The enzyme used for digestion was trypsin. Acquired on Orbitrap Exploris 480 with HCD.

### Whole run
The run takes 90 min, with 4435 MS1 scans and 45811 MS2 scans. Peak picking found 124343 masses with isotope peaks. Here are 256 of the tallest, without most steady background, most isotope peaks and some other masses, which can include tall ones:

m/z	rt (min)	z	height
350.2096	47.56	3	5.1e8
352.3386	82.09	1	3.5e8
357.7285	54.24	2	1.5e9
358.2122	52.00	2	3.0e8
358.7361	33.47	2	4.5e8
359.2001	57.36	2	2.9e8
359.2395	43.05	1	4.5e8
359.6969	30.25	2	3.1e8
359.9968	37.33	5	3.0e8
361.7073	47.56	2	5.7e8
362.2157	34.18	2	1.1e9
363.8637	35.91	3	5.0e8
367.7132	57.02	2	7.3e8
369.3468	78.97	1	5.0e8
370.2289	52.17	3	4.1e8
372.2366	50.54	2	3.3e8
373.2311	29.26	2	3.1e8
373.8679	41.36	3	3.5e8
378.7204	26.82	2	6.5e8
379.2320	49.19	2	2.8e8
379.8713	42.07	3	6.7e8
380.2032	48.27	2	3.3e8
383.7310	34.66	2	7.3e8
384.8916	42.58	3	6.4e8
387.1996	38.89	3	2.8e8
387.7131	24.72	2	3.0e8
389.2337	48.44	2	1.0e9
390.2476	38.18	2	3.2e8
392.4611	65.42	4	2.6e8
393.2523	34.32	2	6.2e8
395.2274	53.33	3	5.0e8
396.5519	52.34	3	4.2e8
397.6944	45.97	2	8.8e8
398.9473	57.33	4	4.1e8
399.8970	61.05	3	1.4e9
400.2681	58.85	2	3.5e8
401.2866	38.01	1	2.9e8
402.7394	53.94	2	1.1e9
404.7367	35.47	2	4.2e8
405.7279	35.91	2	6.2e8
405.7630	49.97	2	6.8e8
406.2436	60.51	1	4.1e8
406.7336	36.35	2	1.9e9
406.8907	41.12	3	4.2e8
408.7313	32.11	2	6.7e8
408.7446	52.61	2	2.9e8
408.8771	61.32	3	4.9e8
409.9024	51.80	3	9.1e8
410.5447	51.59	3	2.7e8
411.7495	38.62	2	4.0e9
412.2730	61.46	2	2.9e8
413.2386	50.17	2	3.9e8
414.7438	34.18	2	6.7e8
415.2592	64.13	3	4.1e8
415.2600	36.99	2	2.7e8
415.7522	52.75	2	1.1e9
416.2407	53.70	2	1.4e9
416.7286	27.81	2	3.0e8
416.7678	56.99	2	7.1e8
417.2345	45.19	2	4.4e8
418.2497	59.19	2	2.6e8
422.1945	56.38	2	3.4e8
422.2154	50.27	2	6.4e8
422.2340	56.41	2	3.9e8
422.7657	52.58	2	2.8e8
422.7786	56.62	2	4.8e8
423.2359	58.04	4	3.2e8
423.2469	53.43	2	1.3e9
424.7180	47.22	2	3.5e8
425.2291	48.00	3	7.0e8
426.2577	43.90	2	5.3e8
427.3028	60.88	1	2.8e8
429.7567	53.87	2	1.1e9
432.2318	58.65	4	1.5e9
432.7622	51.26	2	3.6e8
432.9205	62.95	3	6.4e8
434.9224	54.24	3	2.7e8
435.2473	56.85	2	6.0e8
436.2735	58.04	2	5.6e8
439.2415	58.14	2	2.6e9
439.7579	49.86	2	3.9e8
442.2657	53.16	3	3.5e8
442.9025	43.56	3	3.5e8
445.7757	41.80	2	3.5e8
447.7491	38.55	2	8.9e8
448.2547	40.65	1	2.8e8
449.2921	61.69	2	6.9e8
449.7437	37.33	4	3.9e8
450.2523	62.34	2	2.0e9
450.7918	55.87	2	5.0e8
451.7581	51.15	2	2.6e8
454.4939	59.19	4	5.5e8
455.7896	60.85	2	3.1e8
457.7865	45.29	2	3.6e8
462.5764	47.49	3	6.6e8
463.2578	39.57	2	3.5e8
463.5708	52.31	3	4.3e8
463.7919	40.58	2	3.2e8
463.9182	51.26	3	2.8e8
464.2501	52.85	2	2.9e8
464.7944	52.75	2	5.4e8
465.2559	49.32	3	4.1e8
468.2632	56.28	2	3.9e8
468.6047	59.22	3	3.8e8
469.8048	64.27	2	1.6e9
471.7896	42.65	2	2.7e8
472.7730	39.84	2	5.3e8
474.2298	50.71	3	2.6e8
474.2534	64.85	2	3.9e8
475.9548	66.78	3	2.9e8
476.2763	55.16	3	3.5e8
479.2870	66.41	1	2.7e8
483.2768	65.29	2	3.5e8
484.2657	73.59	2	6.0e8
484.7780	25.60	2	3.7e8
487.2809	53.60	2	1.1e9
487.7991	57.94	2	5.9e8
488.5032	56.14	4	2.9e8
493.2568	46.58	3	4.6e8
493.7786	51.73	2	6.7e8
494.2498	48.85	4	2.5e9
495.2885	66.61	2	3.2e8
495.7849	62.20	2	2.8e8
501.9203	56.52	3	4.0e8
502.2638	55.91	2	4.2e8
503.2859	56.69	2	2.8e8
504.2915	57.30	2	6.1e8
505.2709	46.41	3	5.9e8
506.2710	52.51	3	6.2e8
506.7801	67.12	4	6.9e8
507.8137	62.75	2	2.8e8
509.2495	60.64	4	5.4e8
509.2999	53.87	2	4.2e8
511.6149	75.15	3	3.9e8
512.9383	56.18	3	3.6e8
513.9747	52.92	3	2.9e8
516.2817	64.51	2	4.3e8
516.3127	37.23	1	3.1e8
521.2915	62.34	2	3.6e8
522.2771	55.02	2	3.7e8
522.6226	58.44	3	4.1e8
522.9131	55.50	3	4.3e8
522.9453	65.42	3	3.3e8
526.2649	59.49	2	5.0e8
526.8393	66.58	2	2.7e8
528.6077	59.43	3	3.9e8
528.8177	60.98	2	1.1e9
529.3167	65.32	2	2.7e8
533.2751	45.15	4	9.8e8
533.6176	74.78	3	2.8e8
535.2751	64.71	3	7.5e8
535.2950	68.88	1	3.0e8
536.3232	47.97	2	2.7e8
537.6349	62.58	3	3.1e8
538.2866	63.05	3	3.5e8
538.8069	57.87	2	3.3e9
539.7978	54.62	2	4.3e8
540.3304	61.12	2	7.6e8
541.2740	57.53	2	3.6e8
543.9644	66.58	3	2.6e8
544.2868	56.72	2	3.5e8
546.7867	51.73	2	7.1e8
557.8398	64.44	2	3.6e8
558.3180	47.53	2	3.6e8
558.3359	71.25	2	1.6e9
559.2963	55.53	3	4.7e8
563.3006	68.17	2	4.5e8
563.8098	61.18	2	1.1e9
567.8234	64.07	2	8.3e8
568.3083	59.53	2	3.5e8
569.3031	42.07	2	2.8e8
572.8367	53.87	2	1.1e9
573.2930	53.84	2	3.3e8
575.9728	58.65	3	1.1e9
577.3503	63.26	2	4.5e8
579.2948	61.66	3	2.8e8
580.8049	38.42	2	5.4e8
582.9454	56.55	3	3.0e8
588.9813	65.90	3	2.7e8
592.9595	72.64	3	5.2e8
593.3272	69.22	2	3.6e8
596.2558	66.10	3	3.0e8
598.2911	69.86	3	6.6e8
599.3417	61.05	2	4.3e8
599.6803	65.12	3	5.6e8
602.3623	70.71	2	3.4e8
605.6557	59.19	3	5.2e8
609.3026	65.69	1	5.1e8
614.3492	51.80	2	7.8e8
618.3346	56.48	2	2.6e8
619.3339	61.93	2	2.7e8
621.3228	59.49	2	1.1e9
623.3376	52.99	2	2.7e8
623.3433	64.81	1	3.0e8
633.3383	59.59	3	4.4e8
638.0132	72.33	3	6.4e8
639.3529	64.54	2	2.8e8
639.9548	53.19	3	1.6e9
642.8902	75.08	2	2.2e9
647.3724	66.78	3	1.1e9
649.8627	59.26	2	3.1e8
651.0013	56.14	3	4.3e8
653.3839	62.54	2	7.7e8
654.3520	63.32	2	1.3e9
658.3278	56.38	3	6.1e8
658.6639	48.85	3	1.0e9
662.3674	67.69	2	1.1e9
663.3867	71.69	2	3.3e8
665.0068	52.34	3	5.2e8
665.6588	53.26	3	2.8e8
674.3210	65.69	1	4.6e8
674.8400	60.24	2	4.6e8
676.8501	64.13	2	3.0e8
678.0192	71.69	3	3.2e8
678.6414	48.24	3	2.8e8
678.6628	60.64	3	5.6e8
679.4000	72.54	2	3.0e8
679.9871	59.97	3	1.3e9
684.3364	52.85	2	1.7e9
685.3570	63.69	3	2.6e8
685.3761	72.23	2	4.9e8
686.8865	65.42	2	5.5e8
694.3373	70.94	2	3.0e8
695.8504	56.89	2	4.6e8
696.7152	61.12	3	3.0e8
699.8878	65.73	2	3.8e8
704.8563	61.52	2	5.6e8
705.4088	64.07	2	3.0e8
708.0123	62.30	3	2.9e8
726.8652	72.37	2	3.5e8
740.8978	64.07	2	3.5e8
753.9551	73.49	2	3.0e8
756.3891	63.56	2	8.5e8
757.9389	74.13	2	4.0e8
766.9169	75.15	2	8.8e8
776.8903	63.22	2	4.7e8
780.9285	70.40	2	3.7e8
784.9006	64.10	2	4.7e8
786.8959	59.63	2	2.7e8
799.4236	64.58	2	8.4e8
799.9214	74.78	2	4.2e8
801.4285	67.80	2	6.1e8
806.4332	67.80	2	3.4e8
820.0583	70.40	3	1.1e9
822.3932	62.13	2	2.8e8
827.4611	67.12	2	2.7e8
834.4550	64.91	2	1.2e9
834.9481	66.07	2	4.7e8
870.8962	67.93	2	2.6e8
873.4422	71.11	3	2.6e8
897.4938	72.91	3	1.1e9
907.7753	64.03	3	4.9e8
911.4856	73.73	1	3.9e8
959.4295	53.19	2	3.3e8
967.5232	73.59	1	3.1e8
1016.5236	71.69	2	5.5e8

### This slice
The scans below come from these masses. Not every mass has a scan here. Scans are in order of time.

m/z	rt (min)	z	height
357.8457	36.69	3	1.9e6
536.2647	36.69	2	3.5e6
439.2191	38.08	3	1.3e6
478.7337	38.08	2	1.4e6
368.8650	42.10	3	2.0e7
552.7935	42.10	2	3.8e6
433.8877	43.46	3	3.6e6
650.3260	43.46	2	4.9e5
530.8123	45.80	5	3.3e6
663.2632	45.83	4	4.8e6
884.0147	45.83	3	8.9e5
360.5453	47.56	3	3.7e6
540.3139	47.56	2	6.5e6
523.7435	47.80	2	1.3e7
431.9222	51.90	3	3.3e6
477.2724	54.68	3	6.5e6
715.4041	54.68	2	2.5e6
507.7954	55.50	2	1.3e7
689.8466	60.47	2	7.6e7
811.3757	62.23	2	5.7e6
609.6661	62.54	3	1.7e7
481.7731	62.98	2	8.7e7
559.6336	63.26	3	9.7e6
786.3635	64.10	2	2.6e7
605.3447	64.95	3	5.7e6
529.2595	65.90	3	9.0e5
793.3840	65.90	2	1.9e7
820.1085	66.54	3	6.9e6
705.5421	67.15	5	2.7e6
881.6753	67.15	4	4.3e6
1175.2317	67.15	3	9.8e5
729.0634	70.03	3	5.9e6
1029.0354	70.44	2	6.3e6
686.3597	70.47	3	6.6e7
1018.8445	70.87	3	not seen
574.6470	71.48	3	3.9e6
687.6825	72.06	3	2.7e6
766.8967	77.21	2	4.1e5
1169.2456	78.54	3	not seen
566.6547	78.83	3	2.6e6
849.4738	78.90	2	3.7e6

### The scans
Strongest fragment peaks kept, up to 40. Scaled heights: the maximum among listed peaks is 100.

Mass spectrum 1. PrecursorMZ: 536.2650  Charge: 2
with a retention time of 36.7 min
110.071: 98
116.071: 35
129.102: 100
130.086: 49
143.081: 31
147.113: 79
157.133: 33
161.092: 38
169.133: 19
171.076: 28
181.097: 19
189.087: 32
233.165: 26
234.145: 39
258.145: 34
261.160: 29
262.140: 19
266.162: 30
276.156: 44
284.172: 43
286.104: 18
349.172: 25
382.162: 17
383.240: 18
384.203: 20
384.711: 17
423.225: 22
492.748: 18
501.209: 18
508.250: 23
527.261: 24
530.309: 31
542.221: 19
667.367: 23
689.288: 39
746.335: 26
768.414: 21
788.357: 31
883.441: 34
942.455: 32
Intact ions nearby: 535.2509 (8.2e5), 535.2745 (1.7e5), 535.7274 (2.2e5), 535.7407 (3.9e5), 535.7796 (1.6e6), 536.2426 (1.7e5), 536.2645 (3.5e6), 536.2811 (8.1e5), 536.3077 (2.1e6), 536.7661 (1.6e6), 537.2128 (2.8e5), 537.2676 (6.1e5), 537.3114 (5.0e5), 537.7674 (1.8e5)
Sequences that fit:
- STDTHFVHK, probability 99%
Peak assignments:
110.071: immonium H
129.102: y1-H2O
130.086: y1-NH3
147.113: y1
161.092: a2
171.076: b2-H2O
189.087: b2
266.162: y2-H2O
284.172: y2
286.104: b3-H2O
383.240: y3
384.203: HFV internal
384.711: y6++
492.748: y8++
501.209: DTHF internal
527.261: parent-H2O++
530.309: y4
542.221: b5
667.367: y5
689.288: b6
768.414: y6
788.357: b7
883.441: y7

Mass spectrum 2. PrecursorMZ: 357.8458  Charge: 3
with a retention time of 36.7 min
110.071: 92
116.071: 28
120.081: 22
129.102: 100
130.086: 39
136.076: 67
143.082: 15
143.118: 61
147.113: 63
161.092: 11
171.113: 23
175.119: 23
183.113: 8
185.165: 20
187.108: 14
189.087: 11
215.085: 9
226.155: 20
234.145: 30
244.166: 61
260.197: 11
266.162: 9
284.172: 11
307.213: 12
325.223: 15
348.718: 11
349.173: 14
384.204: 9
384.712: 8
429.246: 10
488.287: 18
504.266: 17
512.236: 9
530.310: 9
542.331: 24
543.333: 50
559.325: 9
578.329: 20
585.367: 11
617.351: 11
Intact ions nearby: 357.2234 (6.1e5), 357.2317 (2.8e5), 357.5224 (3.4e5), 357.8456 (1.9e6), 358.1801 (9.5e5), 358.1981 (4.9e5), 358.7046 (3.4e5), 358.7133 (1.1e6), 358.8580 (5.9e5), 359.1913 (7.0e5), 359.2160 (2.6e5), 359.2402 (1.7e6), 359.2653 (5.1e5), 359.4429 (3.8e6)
The same neutral mass as scan 1, at another charge and at about the same time. Shared peaks include that scan's b2, y1, y2, y4 and y6++.
Sequences that fit:
- STDTHFVHK, probability 99%
Peak assignments:
110.071: immonium H
120.081: immonium F
129.102: y1-H2O
130.086: y1-NH3
147.113: y1
161.092: a2
189.087: b2
266.162: y2-H2O
284.172: y2
384.204: HFV internal
384.712: y6++
530.310: y4

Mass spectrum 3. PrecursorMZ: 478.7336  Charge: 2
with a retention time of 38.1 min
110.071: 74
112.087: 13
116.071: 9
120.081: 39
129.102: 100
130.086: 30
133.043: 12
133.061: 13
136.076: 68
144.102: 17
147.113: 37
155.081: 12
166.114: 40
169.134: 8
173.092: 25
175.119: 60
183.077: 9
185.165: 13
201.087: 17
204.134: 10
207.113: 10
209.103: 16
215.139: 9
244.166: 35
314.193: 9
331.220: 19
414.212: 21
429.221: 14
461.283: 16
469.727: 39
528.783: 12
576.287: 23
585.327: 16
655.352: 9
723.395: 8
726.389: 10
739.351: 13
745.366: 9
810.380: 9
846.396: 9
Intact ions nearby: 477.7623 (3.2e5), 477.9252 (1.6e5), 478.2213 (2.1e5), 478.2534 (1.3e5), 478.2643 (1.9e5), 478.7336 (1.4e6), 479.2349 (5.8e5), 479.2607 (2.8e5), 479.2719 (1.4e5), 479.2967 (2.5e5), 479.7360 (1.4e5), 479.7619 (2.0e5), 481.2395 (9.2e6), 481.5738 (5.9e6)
Sequences that fit:
- EAYFDRR, probability 85%
Peak assignments:
112.087: immonium R-NH3
120.081: immonium F
136.076: immonium Y
173.092: a2
175.119: y1
183.077: b2-H2O
201.087: b2
314.193: y2-NH3
331.220: y2
414.212: y6++
429.221: y3-NH3
469.727: parent-H2O++
576.287: y4-NH3
739.351: y5-NH3
810.380: y6-NH3

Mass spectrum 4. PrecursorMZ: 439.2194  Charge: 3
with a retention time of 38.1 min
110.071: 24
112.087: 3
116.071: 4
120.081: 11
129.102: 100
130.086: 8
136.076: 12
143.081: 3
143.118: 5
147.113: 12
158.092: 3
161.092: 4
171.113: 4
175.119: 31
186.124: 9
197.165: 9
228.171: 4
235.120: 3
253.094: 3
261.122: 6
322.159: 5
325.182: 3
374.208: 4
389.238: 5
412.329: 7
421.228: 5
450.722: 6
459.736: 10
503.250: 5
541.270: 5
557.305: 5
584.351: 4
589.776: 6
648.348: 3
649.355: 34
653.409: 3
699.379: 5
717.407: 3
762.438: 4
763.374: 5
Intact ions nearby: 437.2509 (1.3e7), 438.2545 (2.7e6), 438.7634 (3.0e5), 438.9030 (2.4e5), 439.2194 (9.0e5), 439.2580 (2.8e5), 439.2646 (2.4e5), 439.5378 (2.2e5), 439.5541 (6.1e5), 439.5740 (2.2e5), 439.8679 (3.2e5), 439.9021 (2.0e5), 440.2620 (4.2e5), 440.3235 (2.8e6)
Sequences that fit:
- TSNIHDGVAM[Oxidation]VR, probability 90%
Peak assignments:
110.071: immonium H
112.087: immonium R-NH3
158.092: y1-NH3
161.092: a2
175.119: y1
421.228: y3
450.722: y8++
584.351: y6-CH4SO
648.348: y6
699.379: y7-CH4SO
763.374: y7

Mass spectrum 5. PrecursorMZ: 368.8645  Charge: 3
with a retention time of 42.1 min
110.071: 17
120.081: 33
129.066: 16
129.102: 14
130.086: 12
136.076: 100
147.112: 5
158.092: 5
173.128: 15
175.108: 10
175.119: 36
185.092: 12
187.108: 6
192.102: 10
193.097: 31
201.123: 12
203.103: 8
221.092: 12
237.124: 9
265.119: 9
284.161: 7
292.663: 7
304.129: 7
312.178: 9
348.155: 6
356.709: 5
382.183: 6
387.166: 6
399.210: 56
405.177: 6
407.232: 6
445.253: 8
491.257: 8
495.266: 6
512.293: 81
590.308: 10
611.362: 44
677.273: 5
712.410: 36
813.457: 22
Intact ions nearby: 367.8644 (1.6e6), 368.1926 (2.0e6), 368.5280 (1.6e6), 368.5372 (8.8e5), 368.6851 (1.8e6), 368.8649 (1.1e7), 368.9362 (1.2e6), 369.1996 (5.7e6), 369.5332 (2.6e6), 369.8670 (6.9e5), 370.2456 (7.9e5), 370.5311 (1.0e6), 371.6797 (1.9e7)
Sequences that fit:
- AGYTTVISHR, probability 99%
Peak assignments:
110.071: immonium H
129.066: b2
136.076: immonium Y
158.092: y1-NH3
173.128: TV-CO internal
175.108: TT-CO internal
175.119: y1
185.092: TT-H2O internal
193.097: GY-CO internal
201.123: TV internal
203.103: TT internal
221.092: GY internal
237.124: YT-CO internal
265.119: YT internal
312.178: y2
356.709: y6++
382.183: y3-NH3
399.210: y3
407.232: y7++
495.266: y4-NH3
512.293: y4
611.362: y5
712.410: y6
813.457: y7

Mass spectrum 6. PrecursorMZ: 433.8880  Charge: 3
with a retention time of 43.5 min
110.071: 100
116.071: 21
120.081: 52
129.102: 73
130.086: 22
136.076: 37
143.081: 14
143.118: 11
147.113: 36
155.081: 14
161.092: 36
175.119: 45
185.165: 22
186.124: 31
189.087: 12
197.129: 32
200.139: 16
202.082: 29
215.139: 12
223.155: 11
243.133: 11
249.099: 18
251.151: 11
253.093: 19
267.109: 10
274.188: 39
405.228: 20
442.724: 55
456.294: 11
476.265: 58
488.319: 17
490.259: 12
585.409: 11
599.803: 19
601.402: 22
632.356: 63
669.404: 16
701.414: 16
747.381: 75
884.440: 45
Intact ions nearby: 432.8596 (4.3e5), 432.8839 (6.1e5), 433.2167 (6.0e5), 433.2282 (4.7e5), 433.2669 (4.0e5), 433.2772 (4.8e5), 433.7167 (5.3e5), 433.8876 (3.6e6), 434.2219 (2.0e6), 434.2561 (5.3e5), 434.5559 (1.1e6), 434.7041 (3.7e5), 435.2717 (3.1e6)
Relative to scan 4, this peptide measures about 15.99 Da lighter. Shared peaks include that scan's y1. Shifted by that mass, divided by the ion's charge: that scan's y3 to 405.228, y6 to 632.356, y7 to 747.381, y8++ to 442.724.
Sequences that fit:
- TSNIHDGVAMVR, probability 99%
Peak assignments:
110.071: immonium H
161.092: a2
175.119: y1
189.087: b2
202.082: SN internal
223.155: IH-CO internal
251.151: IH internal
253.093: HD internal
274.188: y2
405.228: y3
442.724: y8++
476.265: y4
490.259: y9-H2O++
599.803: y11++
632.356: y6
747.381: y7
884.440: y8

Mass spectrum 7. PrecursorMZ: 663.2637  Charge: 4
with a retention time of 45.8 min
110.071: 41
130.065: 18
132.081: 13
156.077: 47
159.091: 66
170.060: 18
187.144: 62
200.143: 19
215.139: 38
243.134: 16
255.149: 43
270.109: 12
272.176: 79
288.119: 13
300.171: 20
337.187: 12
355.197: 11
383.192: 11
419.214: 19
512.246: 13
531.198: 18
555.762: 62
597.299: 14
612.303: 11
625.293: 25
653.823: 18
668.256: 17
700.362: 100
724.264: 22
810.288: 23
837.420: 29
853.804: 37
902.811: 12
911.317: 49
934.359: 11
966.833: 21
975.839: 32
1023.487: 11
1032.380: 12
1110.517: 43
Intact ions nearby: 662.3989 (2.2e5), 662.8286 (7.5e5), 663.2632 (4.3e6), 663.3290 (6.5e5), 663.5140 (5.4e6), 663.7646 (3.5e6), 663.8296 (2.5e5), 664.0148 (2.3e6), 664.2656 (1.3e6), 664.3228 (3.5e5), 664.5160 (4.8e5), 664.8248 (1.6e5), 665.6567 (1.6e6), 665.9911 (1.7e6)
Sequences that fit:
- WLEGTLEDSGDSC[Carbamidomethyl]HEHEHSC[Carbamidomethyl]QH, probability 99%
Peak assignments:
110.071: immonium H
156.077: y1
159.091: immonium W
187.144: TL-CO internal
215.139: TL internal
243.134: LE internal
270.109: EGT-H2O internal
272.176: a2
288.119: EGT internal
300.171: b2
531.198: y4
668.256: y5
700.362: b6
724.264: y11++
810.288: y13++
853.804: y14++
902.811: y15-NH3++
911.317: y15++
934.359: y7
966.833: y16-H2O++
975.839: y16++
1032.380: y17++

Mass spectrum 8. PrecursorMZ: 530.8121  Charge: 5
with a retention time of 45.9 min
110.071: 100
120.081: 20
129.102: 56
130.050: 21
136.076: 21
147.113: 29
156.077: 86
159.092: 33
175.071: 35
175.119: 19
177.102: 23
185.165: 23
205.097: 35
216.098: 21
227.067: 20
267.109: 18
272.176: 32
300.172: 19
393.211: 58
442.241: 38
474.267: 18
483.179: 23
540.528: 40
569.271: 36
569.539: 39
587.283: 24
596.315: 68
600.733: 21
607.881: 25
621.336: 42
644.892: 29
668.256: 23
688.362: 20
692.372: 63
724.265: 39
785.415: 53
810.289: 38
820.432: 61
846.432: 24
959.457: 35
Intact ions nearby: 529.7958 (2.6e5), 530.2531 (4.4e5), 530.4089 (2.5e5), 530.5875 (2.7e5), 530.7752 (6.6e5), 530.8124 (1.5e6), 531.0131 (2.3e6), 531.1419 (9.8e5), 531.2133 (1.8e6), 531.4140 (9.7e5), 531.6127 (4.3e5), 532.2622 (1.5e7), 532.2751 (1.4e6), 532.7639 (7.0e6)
The same neutral mass as scan 7, in a different charge state and at about the same time. Recurring here: scan 7's b2, y1, y5, y11++ and y13++.
Sequences that fit:
- WLEGTLEDSGDSC[Carbamidomethyl]HEHEHSC[Carbamidomethyl]QH, probability 90%
Peak assignments:
110.071: immonium H
156.077: y1
159.092: immonium W
267.109: y2-NH3
272.176: a2
300.172: b2
483.179: y11+++
540.528: y13+++
569.271: b5-H2O
569.539: y14+++
587.283: b5
600.733: y9++
607.881: y15+++
668.256: y5
724.265: y11++
810.289: y13++

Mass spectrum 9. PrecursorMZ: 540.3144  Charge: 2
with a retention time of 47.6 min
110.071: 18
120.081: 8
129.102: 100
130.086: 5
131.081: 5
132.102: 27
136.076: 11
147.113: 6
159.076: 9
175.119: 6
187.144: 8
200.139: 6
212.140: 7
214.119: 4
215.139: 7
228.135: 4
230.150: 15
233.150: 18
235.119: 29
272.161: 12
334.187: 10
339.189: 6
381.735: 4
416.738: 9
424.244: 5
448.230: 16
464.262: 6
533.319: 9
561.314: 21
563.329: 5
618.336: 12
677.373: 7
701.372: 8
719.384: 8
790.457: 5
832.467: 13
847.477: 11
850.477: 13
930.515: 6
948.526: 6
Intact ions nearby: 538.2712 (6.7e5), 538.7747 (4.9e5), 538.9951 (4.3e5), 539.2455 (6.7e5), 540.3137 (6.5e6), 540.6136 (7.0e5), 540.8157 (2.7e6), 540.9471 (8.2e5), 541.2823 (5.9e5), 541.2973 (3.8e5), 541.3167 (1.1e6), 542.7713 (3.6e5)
Sequences that fit:
- TKPHVNIGTI, probability 99%
Peak assignments:
110.071: immonium H
131.081: GT-CO internal
132.102: y1
159.076: GT internal
200.139: NI-CO internal
212.140: b2-H2O
214.119: VN internal
215.139: y2-H2O
228.135: NI internal
230.150: b2
233.150: y2
235.119: PH internal
272.161: y3-H2O
334.187: PHV internal
339.189: b6++
416.738: y8-H2O++
424.244: b8++
448.230: PHVN internal
464.262: b4
561.314: PHVNI internal
563.329: b5
618.336: PHVNIG internal
677.373: b6
790.457: b7
832.467: y8-H2O
847.477: b8
850.477: y8
930.515: b9-H2O
948.526: b9

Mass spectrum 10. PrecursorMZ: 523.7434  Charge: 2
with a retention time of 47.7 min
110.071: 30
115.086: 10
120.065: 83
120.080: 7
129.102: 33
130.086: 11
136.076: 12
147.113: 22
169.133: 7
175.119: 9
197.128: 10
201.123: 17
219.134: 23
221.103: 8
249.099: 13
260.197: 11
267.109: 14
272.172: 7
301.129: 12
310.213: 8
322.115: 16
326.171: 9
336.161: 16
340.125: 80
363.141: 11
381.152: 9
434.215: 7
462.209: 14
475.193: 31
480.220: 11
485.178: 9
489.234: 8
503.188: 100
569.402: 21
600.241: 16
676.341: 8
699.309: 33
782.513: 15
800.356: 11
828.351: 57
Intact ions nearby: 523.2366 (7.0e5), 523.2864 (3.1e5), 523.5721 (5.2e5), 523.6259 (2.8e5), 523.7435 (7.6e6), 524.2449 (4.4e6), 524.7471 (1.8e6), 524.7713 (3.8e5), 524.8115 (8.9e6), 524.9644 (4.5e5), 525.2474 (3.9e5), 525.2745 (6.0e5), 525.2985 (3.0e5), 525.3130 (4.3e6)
Sequences that fit: none found

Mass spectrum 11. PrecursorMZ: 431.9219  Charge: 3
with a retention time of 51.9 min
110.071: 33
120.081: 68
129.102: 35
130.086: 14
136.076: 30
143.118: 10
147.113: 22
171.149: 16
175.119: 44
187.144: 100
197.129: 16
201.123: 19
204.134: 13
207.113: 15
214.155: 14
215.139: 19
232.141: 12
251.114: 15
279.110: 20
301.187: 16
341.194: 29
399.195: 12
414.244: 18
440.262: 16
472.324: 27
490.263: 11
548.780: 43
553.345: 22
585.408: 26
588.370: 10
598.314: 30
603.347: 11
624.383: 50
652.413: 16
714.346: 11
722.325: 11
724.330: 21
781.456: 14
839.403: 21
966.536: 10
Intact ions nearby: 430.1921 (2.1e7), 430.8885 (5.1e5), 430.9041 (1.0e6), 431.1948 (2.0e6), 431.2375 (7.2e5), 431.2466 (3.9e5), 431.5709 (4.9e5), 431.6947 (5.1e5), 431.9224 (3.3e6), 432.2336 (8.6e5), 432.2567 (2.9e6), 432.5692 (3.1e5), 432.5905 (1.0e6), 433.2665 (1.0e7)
Sequences that fit:
- TILGQEVIVHGK, probability 99%
Peak assignments:
110.071: immonium H
129.102: y1-H2O
130.086: y1-NH3
147.113: y1
187.144: a2
197.129: b2-H2O
204.134: y2
215.139: b2
341.194: y3
440.262: y4
553.345: y5
652.413: y6
781.456: y7
966.536: y9

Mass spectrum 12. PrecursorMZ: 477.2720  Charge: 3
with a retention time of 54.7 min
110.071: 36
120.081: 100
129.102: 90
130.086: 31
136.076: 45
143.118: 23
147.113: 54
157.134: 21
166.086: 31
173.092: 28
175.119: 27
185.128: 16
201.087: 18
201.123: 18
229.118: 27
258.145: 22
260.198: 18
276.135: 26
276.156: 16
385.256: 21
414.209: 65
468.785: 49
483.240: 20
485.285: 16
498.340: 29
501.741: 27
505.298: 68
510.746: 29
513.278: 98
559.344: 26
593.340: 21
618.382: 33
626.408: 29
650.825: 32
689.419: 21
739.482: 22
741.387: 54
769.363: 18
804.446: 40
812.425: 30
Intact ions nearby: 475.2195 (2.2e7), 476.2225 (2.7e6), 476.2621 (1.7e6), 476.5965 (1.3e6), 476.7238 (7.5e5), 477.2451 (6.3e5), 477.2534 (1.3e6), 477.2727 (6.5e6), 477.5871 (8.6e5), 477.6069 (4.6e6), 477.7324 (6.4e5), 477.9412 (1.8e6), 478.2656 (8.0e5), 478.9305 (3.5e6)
Sequences that fit:
- RQEVIDAISGTIK, probability 99%
Peak assignments:
129.102: y1-H2O
130.086: y1-NH3
147.113: y1
201.123: y4-NH3++
258.145: ISG internal
260.198: y2
414.209: b3
485.285: a4
505.298: y5
513.278: b4
618.382: y6
689.419: y7
741.387: b6
804.446: y8
812.425: b7

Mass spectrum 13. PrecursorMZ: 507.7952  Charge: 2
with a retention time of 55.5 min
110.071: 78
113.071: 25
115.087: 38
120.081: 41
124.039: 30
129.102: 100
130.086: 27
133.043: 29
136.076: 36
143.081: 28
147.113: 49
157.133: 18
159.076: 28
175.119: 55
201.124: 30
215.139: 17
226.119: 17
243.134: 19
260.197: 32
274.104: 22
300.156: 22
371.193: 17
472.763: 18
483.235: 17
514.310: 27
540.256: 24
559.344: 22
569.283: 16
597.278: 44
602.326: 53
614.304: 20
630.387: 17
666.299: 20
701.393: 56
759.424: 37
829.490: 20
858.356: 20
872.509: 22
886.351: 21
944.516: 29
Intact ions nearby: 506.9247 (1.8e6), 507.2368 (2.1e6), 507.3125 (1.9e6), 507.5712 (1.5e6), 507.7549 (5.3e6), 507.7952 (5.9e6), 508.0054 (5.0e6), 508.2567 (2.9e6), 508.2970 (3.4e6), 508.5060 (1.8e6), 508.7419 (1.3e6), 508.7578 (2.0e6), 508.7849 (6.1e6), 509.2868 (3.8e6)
Sequences that fit:
- AALEQLELK, probability 99%
Peak assignments:
115.087: a2
129.102: y1-H2O
130.086: y1-NH3
143.081: b2
147.113: y1
260.197: y2
371.193: LEQ internal
630.387: y5
759.424: y6
872.509: y7

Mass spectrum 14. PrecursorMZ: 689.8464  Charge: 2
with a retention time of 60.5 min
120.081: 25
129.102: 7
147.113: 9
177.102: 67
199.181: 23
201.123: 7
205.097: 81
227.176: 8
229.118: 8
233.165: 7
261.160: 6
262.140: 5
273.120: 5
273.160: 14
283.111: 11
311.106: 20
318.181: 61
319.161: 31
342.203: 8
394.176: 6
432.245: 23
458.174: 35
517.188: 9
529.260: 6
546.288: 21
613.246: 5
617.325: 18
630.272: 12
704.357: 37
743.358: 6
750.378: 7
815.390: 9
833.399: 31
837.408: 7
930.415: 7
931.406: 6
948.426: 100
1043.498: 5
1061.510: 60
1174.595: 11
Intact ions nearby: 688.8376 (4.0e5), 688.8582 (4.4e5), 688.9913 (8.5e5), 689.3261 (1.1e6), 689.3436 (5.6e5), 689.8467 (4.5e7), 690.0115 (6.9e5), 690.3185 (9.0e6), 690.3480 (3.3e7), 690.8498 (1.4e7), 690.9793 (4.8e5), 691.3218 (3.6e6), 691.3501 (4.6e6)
Sequences that fit:
- GFLLDESANIGDK, probability 99%
Peak assignments:
120.081: immonium F
129.102: y1-H2O
147.113: y1
177.102: a2
199.181: LL-CO internal
201.123: LD-CO internal
205.097: b2
227.176: LL internal
229.118: LD internal
233.165: FL-CO internal
261.160: FL internal
262.140: y2
273.120: SAN internal
318.181: b3
319.161: y3
342.203: LLD internal
432.245: y4
529.260: y5-NH3
546.288: b5
617.325: y6
704.357: y7
815.390: b8-H2O
833.399: b8
930.415: b9-NH3
931.406: y9-NH3
948.426: y9
1043.498: b10-NH3
1061.510: y10
1174.595: y11

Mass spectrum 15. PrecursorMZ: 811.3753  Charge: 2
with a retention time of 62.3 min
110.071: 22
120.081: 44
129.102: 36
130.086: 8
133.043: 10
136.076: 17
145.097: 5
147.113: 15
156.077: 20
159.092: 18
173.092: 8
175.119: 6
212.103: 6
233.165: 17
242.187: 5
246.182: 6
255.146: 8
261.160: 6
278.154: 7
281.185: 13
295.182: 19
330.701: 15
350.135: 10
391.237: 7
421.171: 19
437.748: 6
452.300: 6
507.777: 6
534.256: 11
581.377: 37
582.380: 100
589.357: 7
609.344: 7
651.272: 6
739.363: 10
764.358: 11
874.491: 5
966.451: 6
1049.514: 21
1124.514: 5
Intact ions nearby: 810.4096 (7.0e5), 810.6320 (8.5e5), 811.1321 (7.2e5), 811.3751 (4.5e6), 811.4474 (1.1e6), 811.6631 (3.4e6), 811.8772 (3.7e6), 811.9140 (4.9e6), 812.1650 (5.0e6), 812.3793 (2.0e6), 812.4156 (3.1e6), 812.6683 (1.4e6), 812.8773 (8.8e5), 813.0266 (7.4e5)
Sequences that fit:
- TANPNSAGSQFFLMH, probability 60%
Peak assignments:
110.071: immonium H
120.081: immonium F
145.097: a2
156.077: y1
173.092: b2
966.451: y8
1124.514: y10

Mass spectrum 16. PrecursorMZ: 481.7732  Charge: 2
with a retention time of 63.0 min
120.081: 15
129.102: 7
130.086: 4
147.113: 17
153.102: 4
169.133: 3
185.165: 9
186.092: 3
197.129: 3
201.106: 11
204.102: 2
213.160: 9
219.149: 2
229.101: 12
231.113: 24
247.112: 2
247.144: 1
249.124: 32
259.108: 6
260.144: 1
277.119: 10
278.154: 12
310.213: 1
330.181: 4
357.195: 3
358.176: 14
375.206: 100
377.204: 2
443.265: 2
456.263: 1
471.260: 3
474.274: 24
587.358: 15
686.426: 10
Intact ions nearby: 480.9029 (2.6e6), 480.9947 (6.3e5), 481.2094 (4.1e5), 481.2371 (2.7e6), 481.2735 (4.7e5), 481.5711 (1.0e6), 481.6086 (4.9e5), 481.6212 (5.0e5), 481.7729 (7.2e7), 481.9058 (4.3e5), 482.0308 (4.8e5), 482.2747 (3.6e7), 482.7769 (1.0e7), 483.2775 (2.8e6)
Sequences that fit:
- EFVLVPMK, probability 99%
Peak assignments:
120.081: immonium F
129.102: y1-H2O
130.086: y1-NH3
147.113: y1
169.133: VP-CO internal
185.165: VL-CO internal
197.129: VP internal
201.106: PM-CO internal
213.160: VL internal
219.149: FV-CO internal
229.101: PM internal
247.144: FV internal
249.124: a2
259.108: b2-H2O
260.144: y2-H2O
277.119: b2
278.154: y2
310.213: LVP internal
357.195: y3-H2O
358.176: b3-H2O
375.206: y3
456.263: y4-H2O
471.260: b4-H2O
474.274: y4
587.358: y5
686.426: y6

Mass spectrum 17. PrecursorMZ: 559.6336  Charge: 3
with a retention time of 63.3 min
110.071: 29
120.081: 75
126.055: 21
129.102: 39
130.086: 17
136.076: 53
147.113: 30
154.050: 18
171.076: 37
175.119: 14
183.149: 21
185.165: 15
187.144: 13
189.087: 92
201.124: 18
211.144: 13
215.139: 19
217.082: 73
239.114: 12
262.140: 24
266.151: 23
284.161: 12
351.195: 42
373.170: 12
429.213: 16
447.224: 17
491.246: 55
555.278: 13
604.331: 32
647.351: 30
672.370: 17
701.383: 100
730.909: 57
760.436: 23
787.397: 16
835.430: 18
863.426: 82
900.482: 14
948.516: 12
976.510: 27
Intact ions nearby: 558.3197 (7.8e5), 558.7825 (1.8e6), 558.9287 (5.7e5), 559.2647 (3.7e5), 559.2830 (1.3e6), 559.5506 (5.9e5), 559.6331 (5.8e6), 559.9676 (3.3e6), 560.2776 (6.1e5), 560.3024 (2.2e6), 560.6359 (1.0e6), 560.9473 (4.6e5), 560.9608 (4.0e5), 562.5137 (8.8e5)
Sequences that fit:
- SETFRLELPLTQDK, probability 99%
Peak assignments:
120.081: immonium F
129.102: y1-H2O
130.086: y1-NH3
147.113: y1
183.149: LP-CO internal
187.144: LT-CO internal
189.087: a2
211.144: LP internal
215.139: LT internal
217.082: b2
262.140: y2
351.195: y6++
373.170: y3-NH3
491.246: y4
555.278: PLTQD internal
604.331: y5
701.383: y6
730.909: y12++
835.430: a7
863.426: b7
948.516: a8
976.510: b8

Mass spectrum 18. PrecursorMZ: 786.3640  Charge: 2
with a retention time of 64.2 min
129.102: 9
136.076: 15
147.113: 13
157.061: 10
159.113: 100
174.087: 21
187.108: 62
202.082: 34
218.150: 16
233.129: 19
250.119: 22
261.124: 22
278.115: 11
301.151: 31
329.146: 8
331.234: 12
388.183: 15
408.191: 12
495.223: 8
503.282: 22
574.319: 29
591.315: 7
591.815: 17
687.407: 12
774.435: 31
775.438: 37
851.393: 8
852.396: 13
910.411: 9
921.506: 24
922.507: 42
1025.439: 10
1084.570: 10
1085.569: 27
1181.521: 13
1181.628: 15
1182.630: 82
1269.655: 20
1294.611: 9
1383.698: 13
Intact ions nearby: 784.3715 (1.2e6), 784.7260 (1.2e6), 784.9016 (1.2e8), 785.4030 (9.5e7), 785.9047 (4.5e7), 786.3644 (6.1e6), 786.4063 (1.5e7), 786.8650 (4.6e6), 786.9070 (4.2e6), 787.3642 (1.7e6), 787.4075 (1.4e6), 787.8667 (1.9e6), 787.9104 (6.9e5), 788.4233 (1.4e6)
Sequences that fit:
- NYIGVDASMSDLMR, probability 75%
Peak assignments:
136.076: immonium Y
250.119: a2
278.115: b2
910.411: y8
1025.439: y9
1181.521: y11
1294.611: y12

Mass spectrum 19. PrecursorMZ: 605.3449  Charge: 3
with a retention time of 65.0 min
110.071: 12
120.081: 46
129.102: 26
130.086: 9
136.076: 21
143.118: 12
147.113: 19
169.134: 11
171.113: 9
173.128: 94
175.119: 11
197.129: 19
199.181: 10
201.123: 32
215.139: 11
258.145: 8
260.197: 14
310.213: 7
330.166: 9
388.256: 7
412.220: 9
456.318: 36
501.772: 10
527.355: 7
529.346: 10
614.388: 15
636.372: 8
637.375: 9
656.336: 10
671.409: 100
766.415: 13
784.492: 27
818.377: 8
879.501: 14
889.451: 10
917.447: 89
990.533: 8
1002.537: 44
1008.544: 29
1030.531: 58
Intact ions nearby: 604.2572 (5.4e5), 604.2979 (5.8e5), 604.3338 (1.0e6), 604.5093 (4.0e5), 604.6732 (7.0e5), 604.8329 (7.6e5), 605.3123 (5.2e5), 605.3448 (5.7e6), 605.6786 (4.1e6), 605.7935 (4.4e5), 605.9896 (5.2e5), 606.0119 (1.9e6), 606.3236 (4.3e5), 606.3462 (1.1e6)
Sequences that fit:
- VGDRVEFGGLLGSAPVIK, probability 99%
Peak assignments:
120.081: immonium F
129.102: a2
130.086: y1-NH3
143.118: GL-CO internal
147.113: y1
169.134: PV-CO internal
171.113: GL internal
197.129: PV internal
258.145: LGS internal
260.197: y2
310.213: PVI internal
456.318: y4
527.355: y5
614.388: y6
656.336: b6
671.409: y7
784.492: y8
889.451: a9
917.447: b9
1002.537: a10
1030.531: b10

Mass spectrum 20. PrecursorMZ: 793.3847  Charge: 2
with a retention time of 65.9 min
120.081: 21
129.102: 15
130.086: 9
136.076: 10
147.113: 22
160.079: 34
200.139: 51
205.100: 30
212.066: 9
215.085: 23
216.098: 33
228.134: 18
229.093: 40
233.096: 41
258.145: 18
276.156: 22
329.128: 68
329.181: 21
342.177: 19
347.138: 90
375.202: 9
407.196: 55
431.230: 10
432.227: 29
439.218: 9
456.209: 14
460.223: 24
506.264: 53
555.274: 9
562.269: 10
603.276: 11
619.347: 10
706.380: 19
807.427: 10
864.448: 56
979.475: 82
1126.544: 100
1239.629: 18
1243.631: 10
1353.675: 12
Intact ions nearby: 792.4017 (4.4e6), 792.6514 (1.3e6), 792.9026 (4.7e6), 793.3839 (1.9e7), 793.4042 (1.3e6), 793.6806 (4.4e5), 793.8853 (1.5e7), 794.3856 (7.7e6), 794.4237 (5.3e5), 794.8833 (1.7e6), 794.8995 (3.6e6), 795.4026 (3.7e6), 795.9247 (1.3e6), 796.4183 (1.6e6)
Sequences that fit:
- MTNLFDGTSIVMEK, probability 99%
Peak assignments:
120.081: immonium F
129.102: y1-H2O
130.086: y1-NH3
147.113: y1
200.139: NL-CO internal
205.100: a2
215.085: b2-H2O
216.098: TN internal
228.134: NL internal
233.096: b2
258.145: y2-H2O
276.156: y2
329.128: b3-H2O
329.181: TNL internal
347.138: b3
375.202: NLF internal
407.196: y3
431.230: SIVM internal
432.227: a4
460.223: b4
506.264: y4
619.347: y5
706.380: y6
807.427: y7
864.448: y8
979.475: y9
1126.544: y10
1239.629: y11
1353.675: y12

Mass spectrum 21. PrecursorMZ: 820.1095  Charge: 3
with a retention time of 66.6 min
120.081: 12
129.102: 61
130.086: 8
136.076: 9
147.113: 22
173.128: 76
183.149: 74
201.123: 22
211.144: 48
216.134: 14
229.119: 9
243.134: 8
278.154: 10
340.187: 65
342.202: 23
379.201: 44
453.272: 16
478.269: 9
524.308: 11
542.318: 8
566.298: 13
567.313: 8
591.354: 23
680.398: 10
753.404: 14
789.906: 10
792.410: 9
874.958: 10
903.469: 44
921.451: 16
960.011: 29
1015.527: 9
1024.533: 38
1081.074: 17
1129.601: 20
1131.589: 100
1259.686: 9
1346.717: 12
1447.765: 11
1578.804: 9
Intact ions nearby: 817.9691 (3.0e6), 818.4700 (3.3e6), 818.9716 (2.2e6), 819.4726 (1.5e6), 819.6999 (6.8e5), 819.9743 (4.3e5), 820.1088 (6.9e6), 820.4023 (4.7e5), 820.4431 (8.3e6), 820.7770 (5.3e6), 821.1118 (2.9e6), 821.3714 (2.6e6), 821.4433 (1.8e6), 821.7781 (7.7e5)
Sequences that fit:
- SLPLEIGGIMTSKPIEETNSTLK, probability 99%
Peak assignments:
129.102: y1-H2O
130.086: y1-NH3
147.113: y1
173.128: a2
183.149: LP-CO internal
201.123: b2
211.144: LP internal
216.134: SK internal
243.134: LE internal
340.187: PLE internal
453.272: LPLE internal
566.298: y10++
567.313: PLEIGG internal
753.404: y21+++
789.906: y14++
792.410: y7
874.958: y16++
903.469: y17++
921.451: y8
960.011: y18++
1015.527: y19-H2O++
1024.533: y19++
1081.074: y20++
1129.601: y21++
1131.589: y10
1259.686: y11
1346.717: y12
1447.765: y13
1578.804: y14

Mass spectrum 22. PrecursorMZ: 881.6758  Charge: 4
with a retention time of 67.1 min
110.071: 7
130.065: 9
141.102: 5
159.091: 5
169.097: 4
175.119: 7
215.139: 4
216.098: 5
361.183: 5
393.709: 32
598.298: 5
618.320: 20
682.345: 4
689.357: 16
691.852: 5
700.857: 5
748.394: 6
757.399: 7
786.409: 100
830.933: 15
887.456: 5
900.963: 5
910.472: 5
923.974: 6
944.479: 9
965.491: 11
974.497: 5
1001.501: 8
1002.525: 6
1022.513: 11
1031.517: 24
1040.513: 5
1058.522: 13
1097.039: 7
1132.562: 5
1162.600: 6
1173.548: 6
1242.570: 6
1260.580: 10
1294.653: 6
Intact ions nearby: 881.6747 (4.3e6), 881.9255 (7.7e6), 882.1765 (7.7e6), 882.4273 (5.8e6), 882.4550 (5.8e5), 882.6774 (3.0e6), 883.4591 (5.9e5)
Sequences that fit:
- ELAFHGSGHLLHTLFWTNMASDGGGTPAGSLGER, probability 99%
Peak assignments:
110.071: immonium H
141.102: PA-CO internal
159.091: immonium W
169.097: PA internal
175.119: y1
215.139: a2
216.098: TN internal
361.183: y3
393.709: y8++
598.298: b5
618.320: y6
689.357: y7
691.852: b13-H2O++
700.857: b13++
748.394: b14-H2O++
757.399: b14++
786.409: y8
830.933: b15++
887.456: y9
923.974: b16++
944.479: y10
965.491: b17-H2O++
974.497: b17++
1001.501: y11
1022.513: b18-H2O++
1031.517: b18++
1040.513: y12-H2O
1058.522: y12
1097.039: b19++
1132.562: b20++
1162.600: b11
1173.548: y13
1242.570: y14-H2O
1260.580: y14

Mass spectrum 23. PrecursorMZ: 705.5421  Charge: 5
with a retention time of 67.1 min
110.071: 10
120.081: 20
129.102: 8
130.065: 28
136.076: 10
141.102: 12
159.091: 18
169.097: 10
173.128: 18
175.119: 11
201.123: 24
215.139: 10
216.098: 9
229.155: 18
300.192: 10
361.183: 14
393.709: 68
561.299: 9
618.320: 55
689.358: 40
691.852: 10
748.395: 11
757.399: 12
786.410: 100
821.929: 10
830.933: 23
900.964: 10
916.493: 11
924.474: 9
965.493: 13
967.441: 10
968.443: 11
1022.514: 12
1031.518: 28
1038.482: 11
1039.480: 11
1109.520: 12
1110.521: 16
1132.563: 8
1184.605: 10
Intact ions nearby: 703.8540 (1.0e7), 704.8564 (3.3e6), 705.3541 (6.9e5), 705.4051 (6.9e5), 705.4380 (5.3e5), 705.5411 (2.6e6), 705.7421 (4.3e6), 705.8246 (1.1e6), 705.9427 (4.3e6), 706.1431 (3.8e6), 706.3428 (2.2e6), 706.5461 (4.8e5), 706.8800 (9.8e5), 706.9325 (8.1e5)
Same neutral mass as scan 22, at another charge and at about the same time. The peaks in common include scan 22's b18++, b20++, y1, y3, y6, y7, y8 and y8++.
Sequences that fit:
- ELAFHGSGHLLHTLFWTNMASDGGGTPAGSLGER, probability 90%
Peak assignments:
110.071: immonium H
120.081: immonium F
141.102: PA-CO internal
159.091: immonium W
169.097: PA internal
173.128: SL-CO internal
175.119: y1
201.123: SL internal
215.139: a2
216.098: TN internal
361.183: y3
393.709: y8++
561.299: y5
618.320: y6
689.358: y7
691.852: b13-H2O++
748.395: b14-H2O++
757.399: b14++
786.410: y8
821.929: b15-H2O++
830.933: b15++
965.493: b17-H2O++
1022.514: b18-H2O++
1031.518: b18++
1132.563: b20++

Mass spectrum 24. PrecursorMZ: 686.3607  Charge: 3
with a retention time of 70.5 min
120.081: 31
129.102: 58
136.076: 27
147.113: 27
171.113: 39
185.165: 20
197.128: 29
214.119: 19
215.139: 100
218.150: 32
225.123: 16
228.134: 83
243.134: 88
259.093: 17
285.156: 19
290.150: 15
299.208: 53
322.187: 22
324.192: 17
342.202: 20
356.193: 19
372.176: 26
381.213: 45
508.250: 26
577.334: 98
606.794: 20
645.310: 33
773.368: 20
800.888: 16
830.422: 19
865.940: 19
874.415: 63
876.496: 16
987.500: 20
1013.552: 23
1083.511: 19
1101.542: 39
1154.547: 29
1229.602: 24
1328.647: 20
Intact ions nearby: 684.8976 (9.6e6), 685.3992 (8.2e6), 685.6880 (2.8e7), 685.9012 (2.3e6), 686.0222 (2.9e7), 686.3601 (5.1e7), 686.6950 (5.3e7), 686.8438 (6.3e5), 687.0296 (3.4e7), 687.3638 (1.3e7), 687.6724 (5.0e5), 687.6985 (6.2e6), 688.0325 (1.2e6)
Sequences that fit:
- LGGVAAFIDAEHALDPVYAK, probability 99%
Peak assignments:
120.081: immonium F
129.102: y1-H2O
136.076: immonium Y
147.113: y1
171.113: b2
214.119: GGV internal
218.150: y2
228.134: b3
285.156: GGVA internal
290.150: AAF internal
322.187: HAL internal
381.213: y3
577.334: y5
830.422: y15++
865.940: y16++
1328.647: y12

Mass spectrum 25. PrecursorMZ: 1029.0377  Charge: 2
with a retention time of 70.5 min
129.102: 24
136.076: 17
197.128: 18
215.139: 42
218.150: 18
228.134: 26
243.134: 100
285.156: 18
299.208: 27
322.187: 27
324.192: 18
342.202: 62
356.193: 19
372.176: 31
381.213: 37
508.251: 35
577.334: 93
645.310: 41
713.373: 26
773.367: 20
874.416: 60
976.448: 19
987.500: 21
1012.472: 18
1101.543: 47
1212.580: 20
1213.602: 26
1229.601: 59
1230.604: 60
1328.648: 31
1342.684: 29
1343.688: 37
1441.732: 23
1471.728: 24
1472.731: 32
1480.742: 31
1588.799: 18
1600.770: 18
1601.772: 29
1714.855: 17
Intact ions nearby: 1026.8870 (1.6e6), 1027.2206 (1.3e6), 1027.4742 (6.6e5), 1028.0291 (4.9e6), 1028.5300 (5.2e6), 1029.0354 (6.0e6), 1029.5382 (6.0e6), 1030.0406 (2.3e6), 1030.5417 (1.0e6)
The same neutral mass as scan 24, in a different charge state and at about the same time. Recurring here: scan 24's b3, y2, y3, y5 and y12.
Sequences that fit:
- LGGVAAFIDAEHALDPVYAK, probability 90%
Peak assignments:
129.102: y1-H2O
136.076: immonium Y
218.150: y2
228.134: b3
285.156: GGVA internal
322.187: HAL internal
381.213: y3
577.334: y5
1328.648: y12
1441.732: y13
1480.742: b15
1588.799: y14

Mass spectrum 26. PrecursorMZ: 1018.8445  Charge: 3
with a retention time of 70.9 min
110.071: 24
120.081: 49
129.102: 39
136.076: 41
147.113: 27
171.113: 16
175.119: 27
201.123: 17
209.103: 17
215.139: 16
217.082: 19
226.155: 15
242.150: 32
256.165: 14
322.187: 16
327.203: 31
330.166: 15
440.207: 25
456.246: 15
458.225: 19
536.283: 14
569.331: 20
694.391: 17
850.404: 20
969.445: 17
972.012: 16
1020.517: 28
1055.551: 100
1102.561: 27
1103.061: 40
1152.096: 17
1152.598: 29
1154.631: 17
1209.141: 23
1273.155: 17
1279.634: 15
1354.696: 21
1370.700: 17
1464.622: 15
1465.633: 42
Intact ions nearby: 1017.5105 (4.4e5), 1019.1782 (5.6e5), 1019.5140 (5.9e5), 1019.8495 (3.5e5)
Sequences that fit:
- SSATYELVFDNVRVPGENLLGQEGQGFK, probability 90%
Peak assignments:
120.081: immonium F
129.102: y1-H2O
136.076: immonium Y
147.113: y1
536.283: y5
850.404: y8
1020.517: y19-NH3++
1102.561: y20++
1103.061: b20++
1152.096: y21++
1152.598: y21++ M+1
1273.155: y23++
1279.634: b24-H2O++
1354.696: y24++

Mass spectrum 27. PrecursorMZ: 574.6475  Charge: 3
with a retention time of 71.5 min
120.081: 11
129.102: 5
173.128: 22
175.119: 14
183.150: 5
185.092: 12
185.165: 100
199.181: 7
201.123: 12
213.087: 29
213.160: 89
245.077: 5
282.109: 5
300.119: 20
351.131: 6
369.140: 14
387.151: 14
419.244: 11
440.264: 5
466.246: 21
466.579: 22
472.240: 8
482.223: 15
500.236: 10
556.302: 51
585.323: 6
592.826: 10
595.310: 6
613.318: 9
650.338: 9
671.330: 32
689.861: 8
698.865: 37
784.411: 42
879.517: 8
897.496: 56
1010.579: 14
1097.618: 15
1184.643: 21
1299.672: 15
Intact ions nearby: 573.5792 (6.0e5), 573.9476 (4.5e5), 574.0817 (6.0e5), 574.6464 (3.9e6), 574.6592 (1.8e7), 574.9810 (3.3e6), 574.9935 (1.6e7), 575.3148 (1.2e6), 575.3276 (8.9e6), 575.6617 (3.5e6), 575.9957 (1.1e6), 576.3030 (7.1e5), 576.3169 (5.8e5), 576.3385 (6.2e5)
Sequences that fit:
- TVIDEIGDPLIHMIR, probability 90%
Peak assignments:
173.128: a2
175.119: y1
201.123: b2
419.244: y3
440.264: y7++
556.302: y4
879.517: y7

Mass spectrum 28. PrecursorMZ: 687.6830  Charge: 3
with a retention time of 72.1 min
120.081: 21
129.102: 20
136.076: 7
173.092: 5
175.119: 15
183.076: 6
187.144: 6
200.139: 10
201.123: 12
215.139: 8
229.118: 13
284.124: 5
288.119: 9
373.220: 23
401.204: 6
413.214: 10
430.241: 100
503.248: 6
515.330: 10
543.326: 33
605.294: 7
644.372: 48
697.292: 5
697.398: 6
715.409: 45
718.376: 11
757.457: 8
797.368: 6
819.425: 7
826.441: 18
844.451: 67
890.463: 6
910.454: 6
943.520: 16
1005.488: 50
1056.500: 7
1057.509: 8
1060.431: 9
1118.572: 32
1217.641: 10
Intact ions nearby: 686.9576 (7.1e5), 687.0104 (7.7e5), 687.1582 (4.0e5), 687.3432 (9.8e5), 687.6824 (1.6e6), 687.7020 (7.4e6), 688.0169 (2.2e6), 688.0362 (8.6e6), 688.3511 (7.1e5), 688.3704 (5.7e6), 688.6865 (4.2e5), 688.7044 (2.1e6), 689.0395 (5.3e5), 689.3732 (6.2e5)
Sequences that fit:
- RDFDYFTDLELEGGLLR selected as M+2, probability 80%
Peak assignments:
120.081: immonium F
136.076: immonium Y
175.119: y1
515.330: y5
644.372: y6
697.292: b5
757.457: y7
1060.431: b8

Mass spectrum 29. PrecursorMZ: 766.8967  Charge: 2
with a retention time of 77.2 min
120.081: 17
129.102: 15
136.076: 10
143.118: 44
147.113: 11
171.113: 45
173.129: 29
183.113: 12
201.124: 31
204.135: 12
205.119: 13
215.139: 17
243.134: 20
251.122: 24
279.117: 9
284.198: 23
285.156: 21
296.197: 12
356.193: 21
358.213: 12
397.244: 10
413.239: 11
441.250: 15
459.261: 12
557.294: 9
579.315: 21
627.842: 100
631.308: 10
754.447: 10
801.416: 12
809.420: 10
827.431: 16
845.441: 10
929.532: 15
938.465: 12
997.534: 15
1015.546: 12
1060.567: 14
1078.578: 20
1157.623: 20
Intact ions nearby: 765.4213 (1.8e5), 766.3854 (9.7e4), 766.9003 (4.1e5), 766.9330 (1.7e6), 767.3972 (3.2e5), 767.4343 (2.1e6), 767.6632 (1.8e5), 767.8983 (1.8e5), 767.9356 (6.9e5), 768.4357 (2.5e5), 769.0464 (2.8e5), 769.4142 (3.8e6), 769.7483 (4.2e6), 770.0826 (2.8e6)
Sequences that fit:
- MFPPMAAVLEELGK, probability 90%
Peak assignments:
120.081: immonium F
129.102: y1-H2O
147.113: y1
204.135: y2
251.122: a2
279.117: b2
284.198: AVL internal
413.239: AVLE internal
557.294: y5-H2O
579.315: y11++
627.842: y12++
929.532: y9
1060.567: y10
1157.623: y11

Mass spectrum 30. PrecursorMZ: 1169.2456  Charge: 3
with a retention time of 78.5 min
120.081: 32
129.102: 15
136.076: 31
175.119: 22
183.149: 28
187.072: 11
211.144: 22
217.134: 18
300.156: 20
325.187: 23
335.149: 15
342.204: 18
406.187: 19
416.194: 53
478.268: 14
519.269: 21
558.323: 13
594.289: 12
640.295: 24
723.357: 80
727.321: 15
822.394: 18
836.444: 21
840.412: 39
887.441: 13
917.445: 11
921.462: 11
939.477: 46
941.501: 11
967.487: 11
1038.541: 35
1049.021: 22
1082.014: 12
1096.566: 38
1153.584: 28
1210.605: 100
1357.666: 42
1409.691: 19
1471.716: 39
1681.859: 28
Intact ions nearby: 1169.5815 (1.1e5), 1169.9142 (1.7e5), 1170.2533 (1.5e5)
Sequences that fit:
- SPGELGADIVVGEGQPFGNPLNFGGPYLGFLAC[Carbamidomethyl]R, probability 99%
Peak assignments:
120.081: immonium F
136.076: immonium Y
175.119: y1
183.149: PL-CO internal
187.072: GE internal
211.144: PL internal
300.156: GEL internal
325.187: NPL internal
335.149: y2
406.187: y3
416.194: PFGN internal
519.269: y4
594.289: b7-H2O
723.357: y6
727.321: b8
822.394: b9-H2O
836.444: y7
840.412: b9
921.462: b10-H2O
939.477: b10
1038.541: b11
1049.021: y19++
1096.566: y9
1153.584: y10
1210.605: y11
1357.666: y12
1409.691: b15
1471.716: y13
1681.859: y15

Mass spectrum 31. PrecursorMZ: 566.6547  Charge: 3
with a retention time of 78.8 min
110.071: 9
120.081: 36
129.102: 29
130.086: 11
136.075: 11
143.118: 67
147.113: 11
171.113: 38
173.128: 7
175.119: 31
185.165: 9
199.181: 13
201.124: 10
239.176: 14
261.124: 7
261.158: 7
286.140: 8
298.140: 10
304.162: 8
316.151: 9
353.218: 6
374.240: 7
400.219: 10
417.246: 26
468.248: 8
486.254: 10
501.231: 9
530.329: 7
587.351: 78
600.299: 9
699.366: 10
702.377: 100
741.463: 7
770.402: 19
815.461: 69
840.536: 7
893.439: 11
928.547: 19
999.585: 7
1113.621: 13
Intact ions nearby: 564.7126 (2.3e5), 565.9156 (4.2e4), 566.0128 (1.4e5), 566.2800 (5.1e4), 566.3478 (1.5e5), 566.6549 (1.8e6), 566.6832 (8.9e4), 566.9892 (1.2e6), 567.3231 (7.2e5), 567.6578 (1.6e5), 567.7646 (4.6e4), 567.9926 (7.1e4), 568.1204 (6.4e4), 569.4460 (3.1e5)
Sequences that fit:
- AVVDTVNALIDGILER, probability 99%
Peak assignments:
143.118: a2
171.113: b2
173.128: TV-CO internal
175.119: y1
201.124: TV internal
286.140: IDG internal
298.140: VDT-H2O internal
304.162: y2
316.151: VDT internal
400.219: y3-NH3
417.246: y3
468.248: b5-H2O
486.254: b5
530.329: y4
587.351: y5
699.366: b7
702.377: y6
770.402: b8
815.461: y7
928.547: y8
999.585: y9
1113.621: y10

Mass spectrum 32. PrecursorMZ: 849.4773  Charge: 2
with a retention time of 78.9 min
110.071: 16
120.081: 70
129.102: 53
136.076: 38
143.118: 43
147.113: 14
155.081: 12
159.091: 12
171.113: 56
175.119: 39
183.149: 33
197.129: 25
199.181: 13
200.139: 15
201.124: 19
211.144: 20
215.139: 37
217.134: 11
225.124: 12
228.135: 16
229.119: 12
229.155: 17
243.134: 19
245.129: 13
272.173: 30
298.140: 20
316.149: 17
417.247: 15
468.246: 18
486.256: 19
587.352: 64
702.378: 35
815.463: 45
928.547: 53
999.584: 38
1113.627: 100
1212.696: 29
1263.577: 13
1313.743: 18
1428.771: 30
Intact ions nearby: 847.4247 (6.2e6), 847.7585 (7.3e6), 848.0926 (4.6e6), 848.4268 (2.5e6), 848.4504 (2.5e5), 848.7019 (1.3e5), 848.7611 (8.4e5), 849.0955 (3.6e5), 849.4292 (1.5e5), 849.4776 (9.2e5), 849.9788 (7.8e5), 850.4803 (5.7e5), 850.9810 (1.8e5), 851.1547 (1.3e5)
Same neutral mass as scan 31, in a different charge state and at about the same time. The peaks in common include that scan's y1, y3, y5, y6, y7, y8, y9 and y10.
Sequences that fit:
- AVVDTVNALIDGILER, probability 99%
Peak assignments:
143.118: a2
171.113: b2
175.119: y1
201.124: TV internal
215.139: LE-CO internal
225.124: LE-H2O internal
229.119: ID internal
243.134: LE internal
298.140: VDT-H2O internal
316.149: VDT internal
417.247: y3
468.246: b5-H2O
486.256: b5
587.352: y5
702.378: y6
815.463: y7
928.547: y8
999.584: y9
1113.627: y10
1212.696: y11
1313.743: y12
1428.771: y13

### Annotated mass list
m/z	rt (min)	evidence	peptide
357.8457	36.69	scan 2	STDTHFVHK
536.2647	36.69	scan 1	STDTHFVHK
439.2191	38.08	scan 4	TSNIHDGVAM[Oxidation]VR
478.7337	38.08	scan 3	EAYFDRR
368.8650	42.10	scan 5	AGYTTVISHR
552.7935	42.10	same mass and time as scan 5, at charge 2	AGYTTVISHR
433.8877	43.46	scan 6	TSNIHDGVAMVR
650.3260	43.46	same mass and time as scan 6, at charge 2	TSNIHDGVAMVR
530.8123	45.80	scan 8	WLEGTLEDSGDSC[Carbamidomethyl]HEHEHSC[Carbamidomethyl]QH
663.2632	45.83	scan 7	WLEGTLEDSGDSC[Carbamidomethyl]HEHEHSC[Carbamidomethyl]QH
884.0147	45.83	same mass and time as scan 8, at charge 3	WLEGTLEDSGDSC[Carbamidomethyl]HEHEHSC[Carbamidomethyl]QH
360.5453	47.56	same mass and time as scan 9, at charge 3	TKPHVNIGTI
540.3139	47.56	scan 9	TKPHVNIGTI
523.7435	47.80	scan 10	unlabelled
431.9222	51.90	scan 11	TILGQEVIVHGK
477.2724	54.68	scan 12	RQEVIDAISGTIK
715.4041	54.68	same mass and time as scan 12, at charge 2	RQEVIDAISGTIK
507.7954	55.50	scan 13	AALEQLELK
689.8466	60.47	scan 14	GFLLDESANIGDK
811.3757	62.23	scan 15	TANPNSAGSQFFLMH (uncertain)
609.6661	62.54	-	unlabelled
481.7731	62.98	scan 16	EFVLVPMK
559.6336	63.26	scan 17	SETFRLELPLTQDK
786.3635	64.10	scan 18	NYIGVDASMSDLMR (uncertain)
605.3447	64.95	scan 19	VGDRVEFGGLLGSAPVIK
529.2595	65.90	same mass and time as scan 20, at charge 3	MTNLFDGTSIVMEK
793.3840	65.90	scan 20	MTNLFDGTSIVMEK
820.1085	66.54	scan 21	SLPLEIGGIMTSKPIEETNSTLK
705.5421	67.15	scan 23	ELAFHGSGHLLHTLFWTNMASDGGGTPAGSLGER
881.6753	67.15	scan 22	ELAFHGSGHLLHTLFWTNMASDGGGTPAGSLGER
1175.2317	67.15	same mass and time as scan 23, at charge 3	ELAFHGSGHLLHTLFWTNMASDGGGTPAGSLGER
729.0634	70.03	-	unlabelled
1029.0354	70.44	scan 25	LGGVAAFIDAEHALDPVYAK
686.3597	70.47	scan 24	LGGVAAFIDAEHALDPVYAK
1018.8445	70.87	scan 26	SSATYELVFDNVRVPGENLLGQEGQGFK
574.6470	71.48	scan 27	TVIDEIGDPLIHMIR
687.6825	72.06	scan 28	RDFDYFTDLELEGGLLR selected as M+2 (uncertain)
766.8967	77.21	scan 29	MFPPMAAVLEELGK
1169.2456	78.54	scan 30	SPGELGADIVVGEGQPFGNPLNFGGPYLGFLAC[Carbamidomethyl]R
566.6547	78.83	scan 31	AVVDTVNALIDGILER
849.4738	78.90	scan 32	AVVDTVNALIDGILER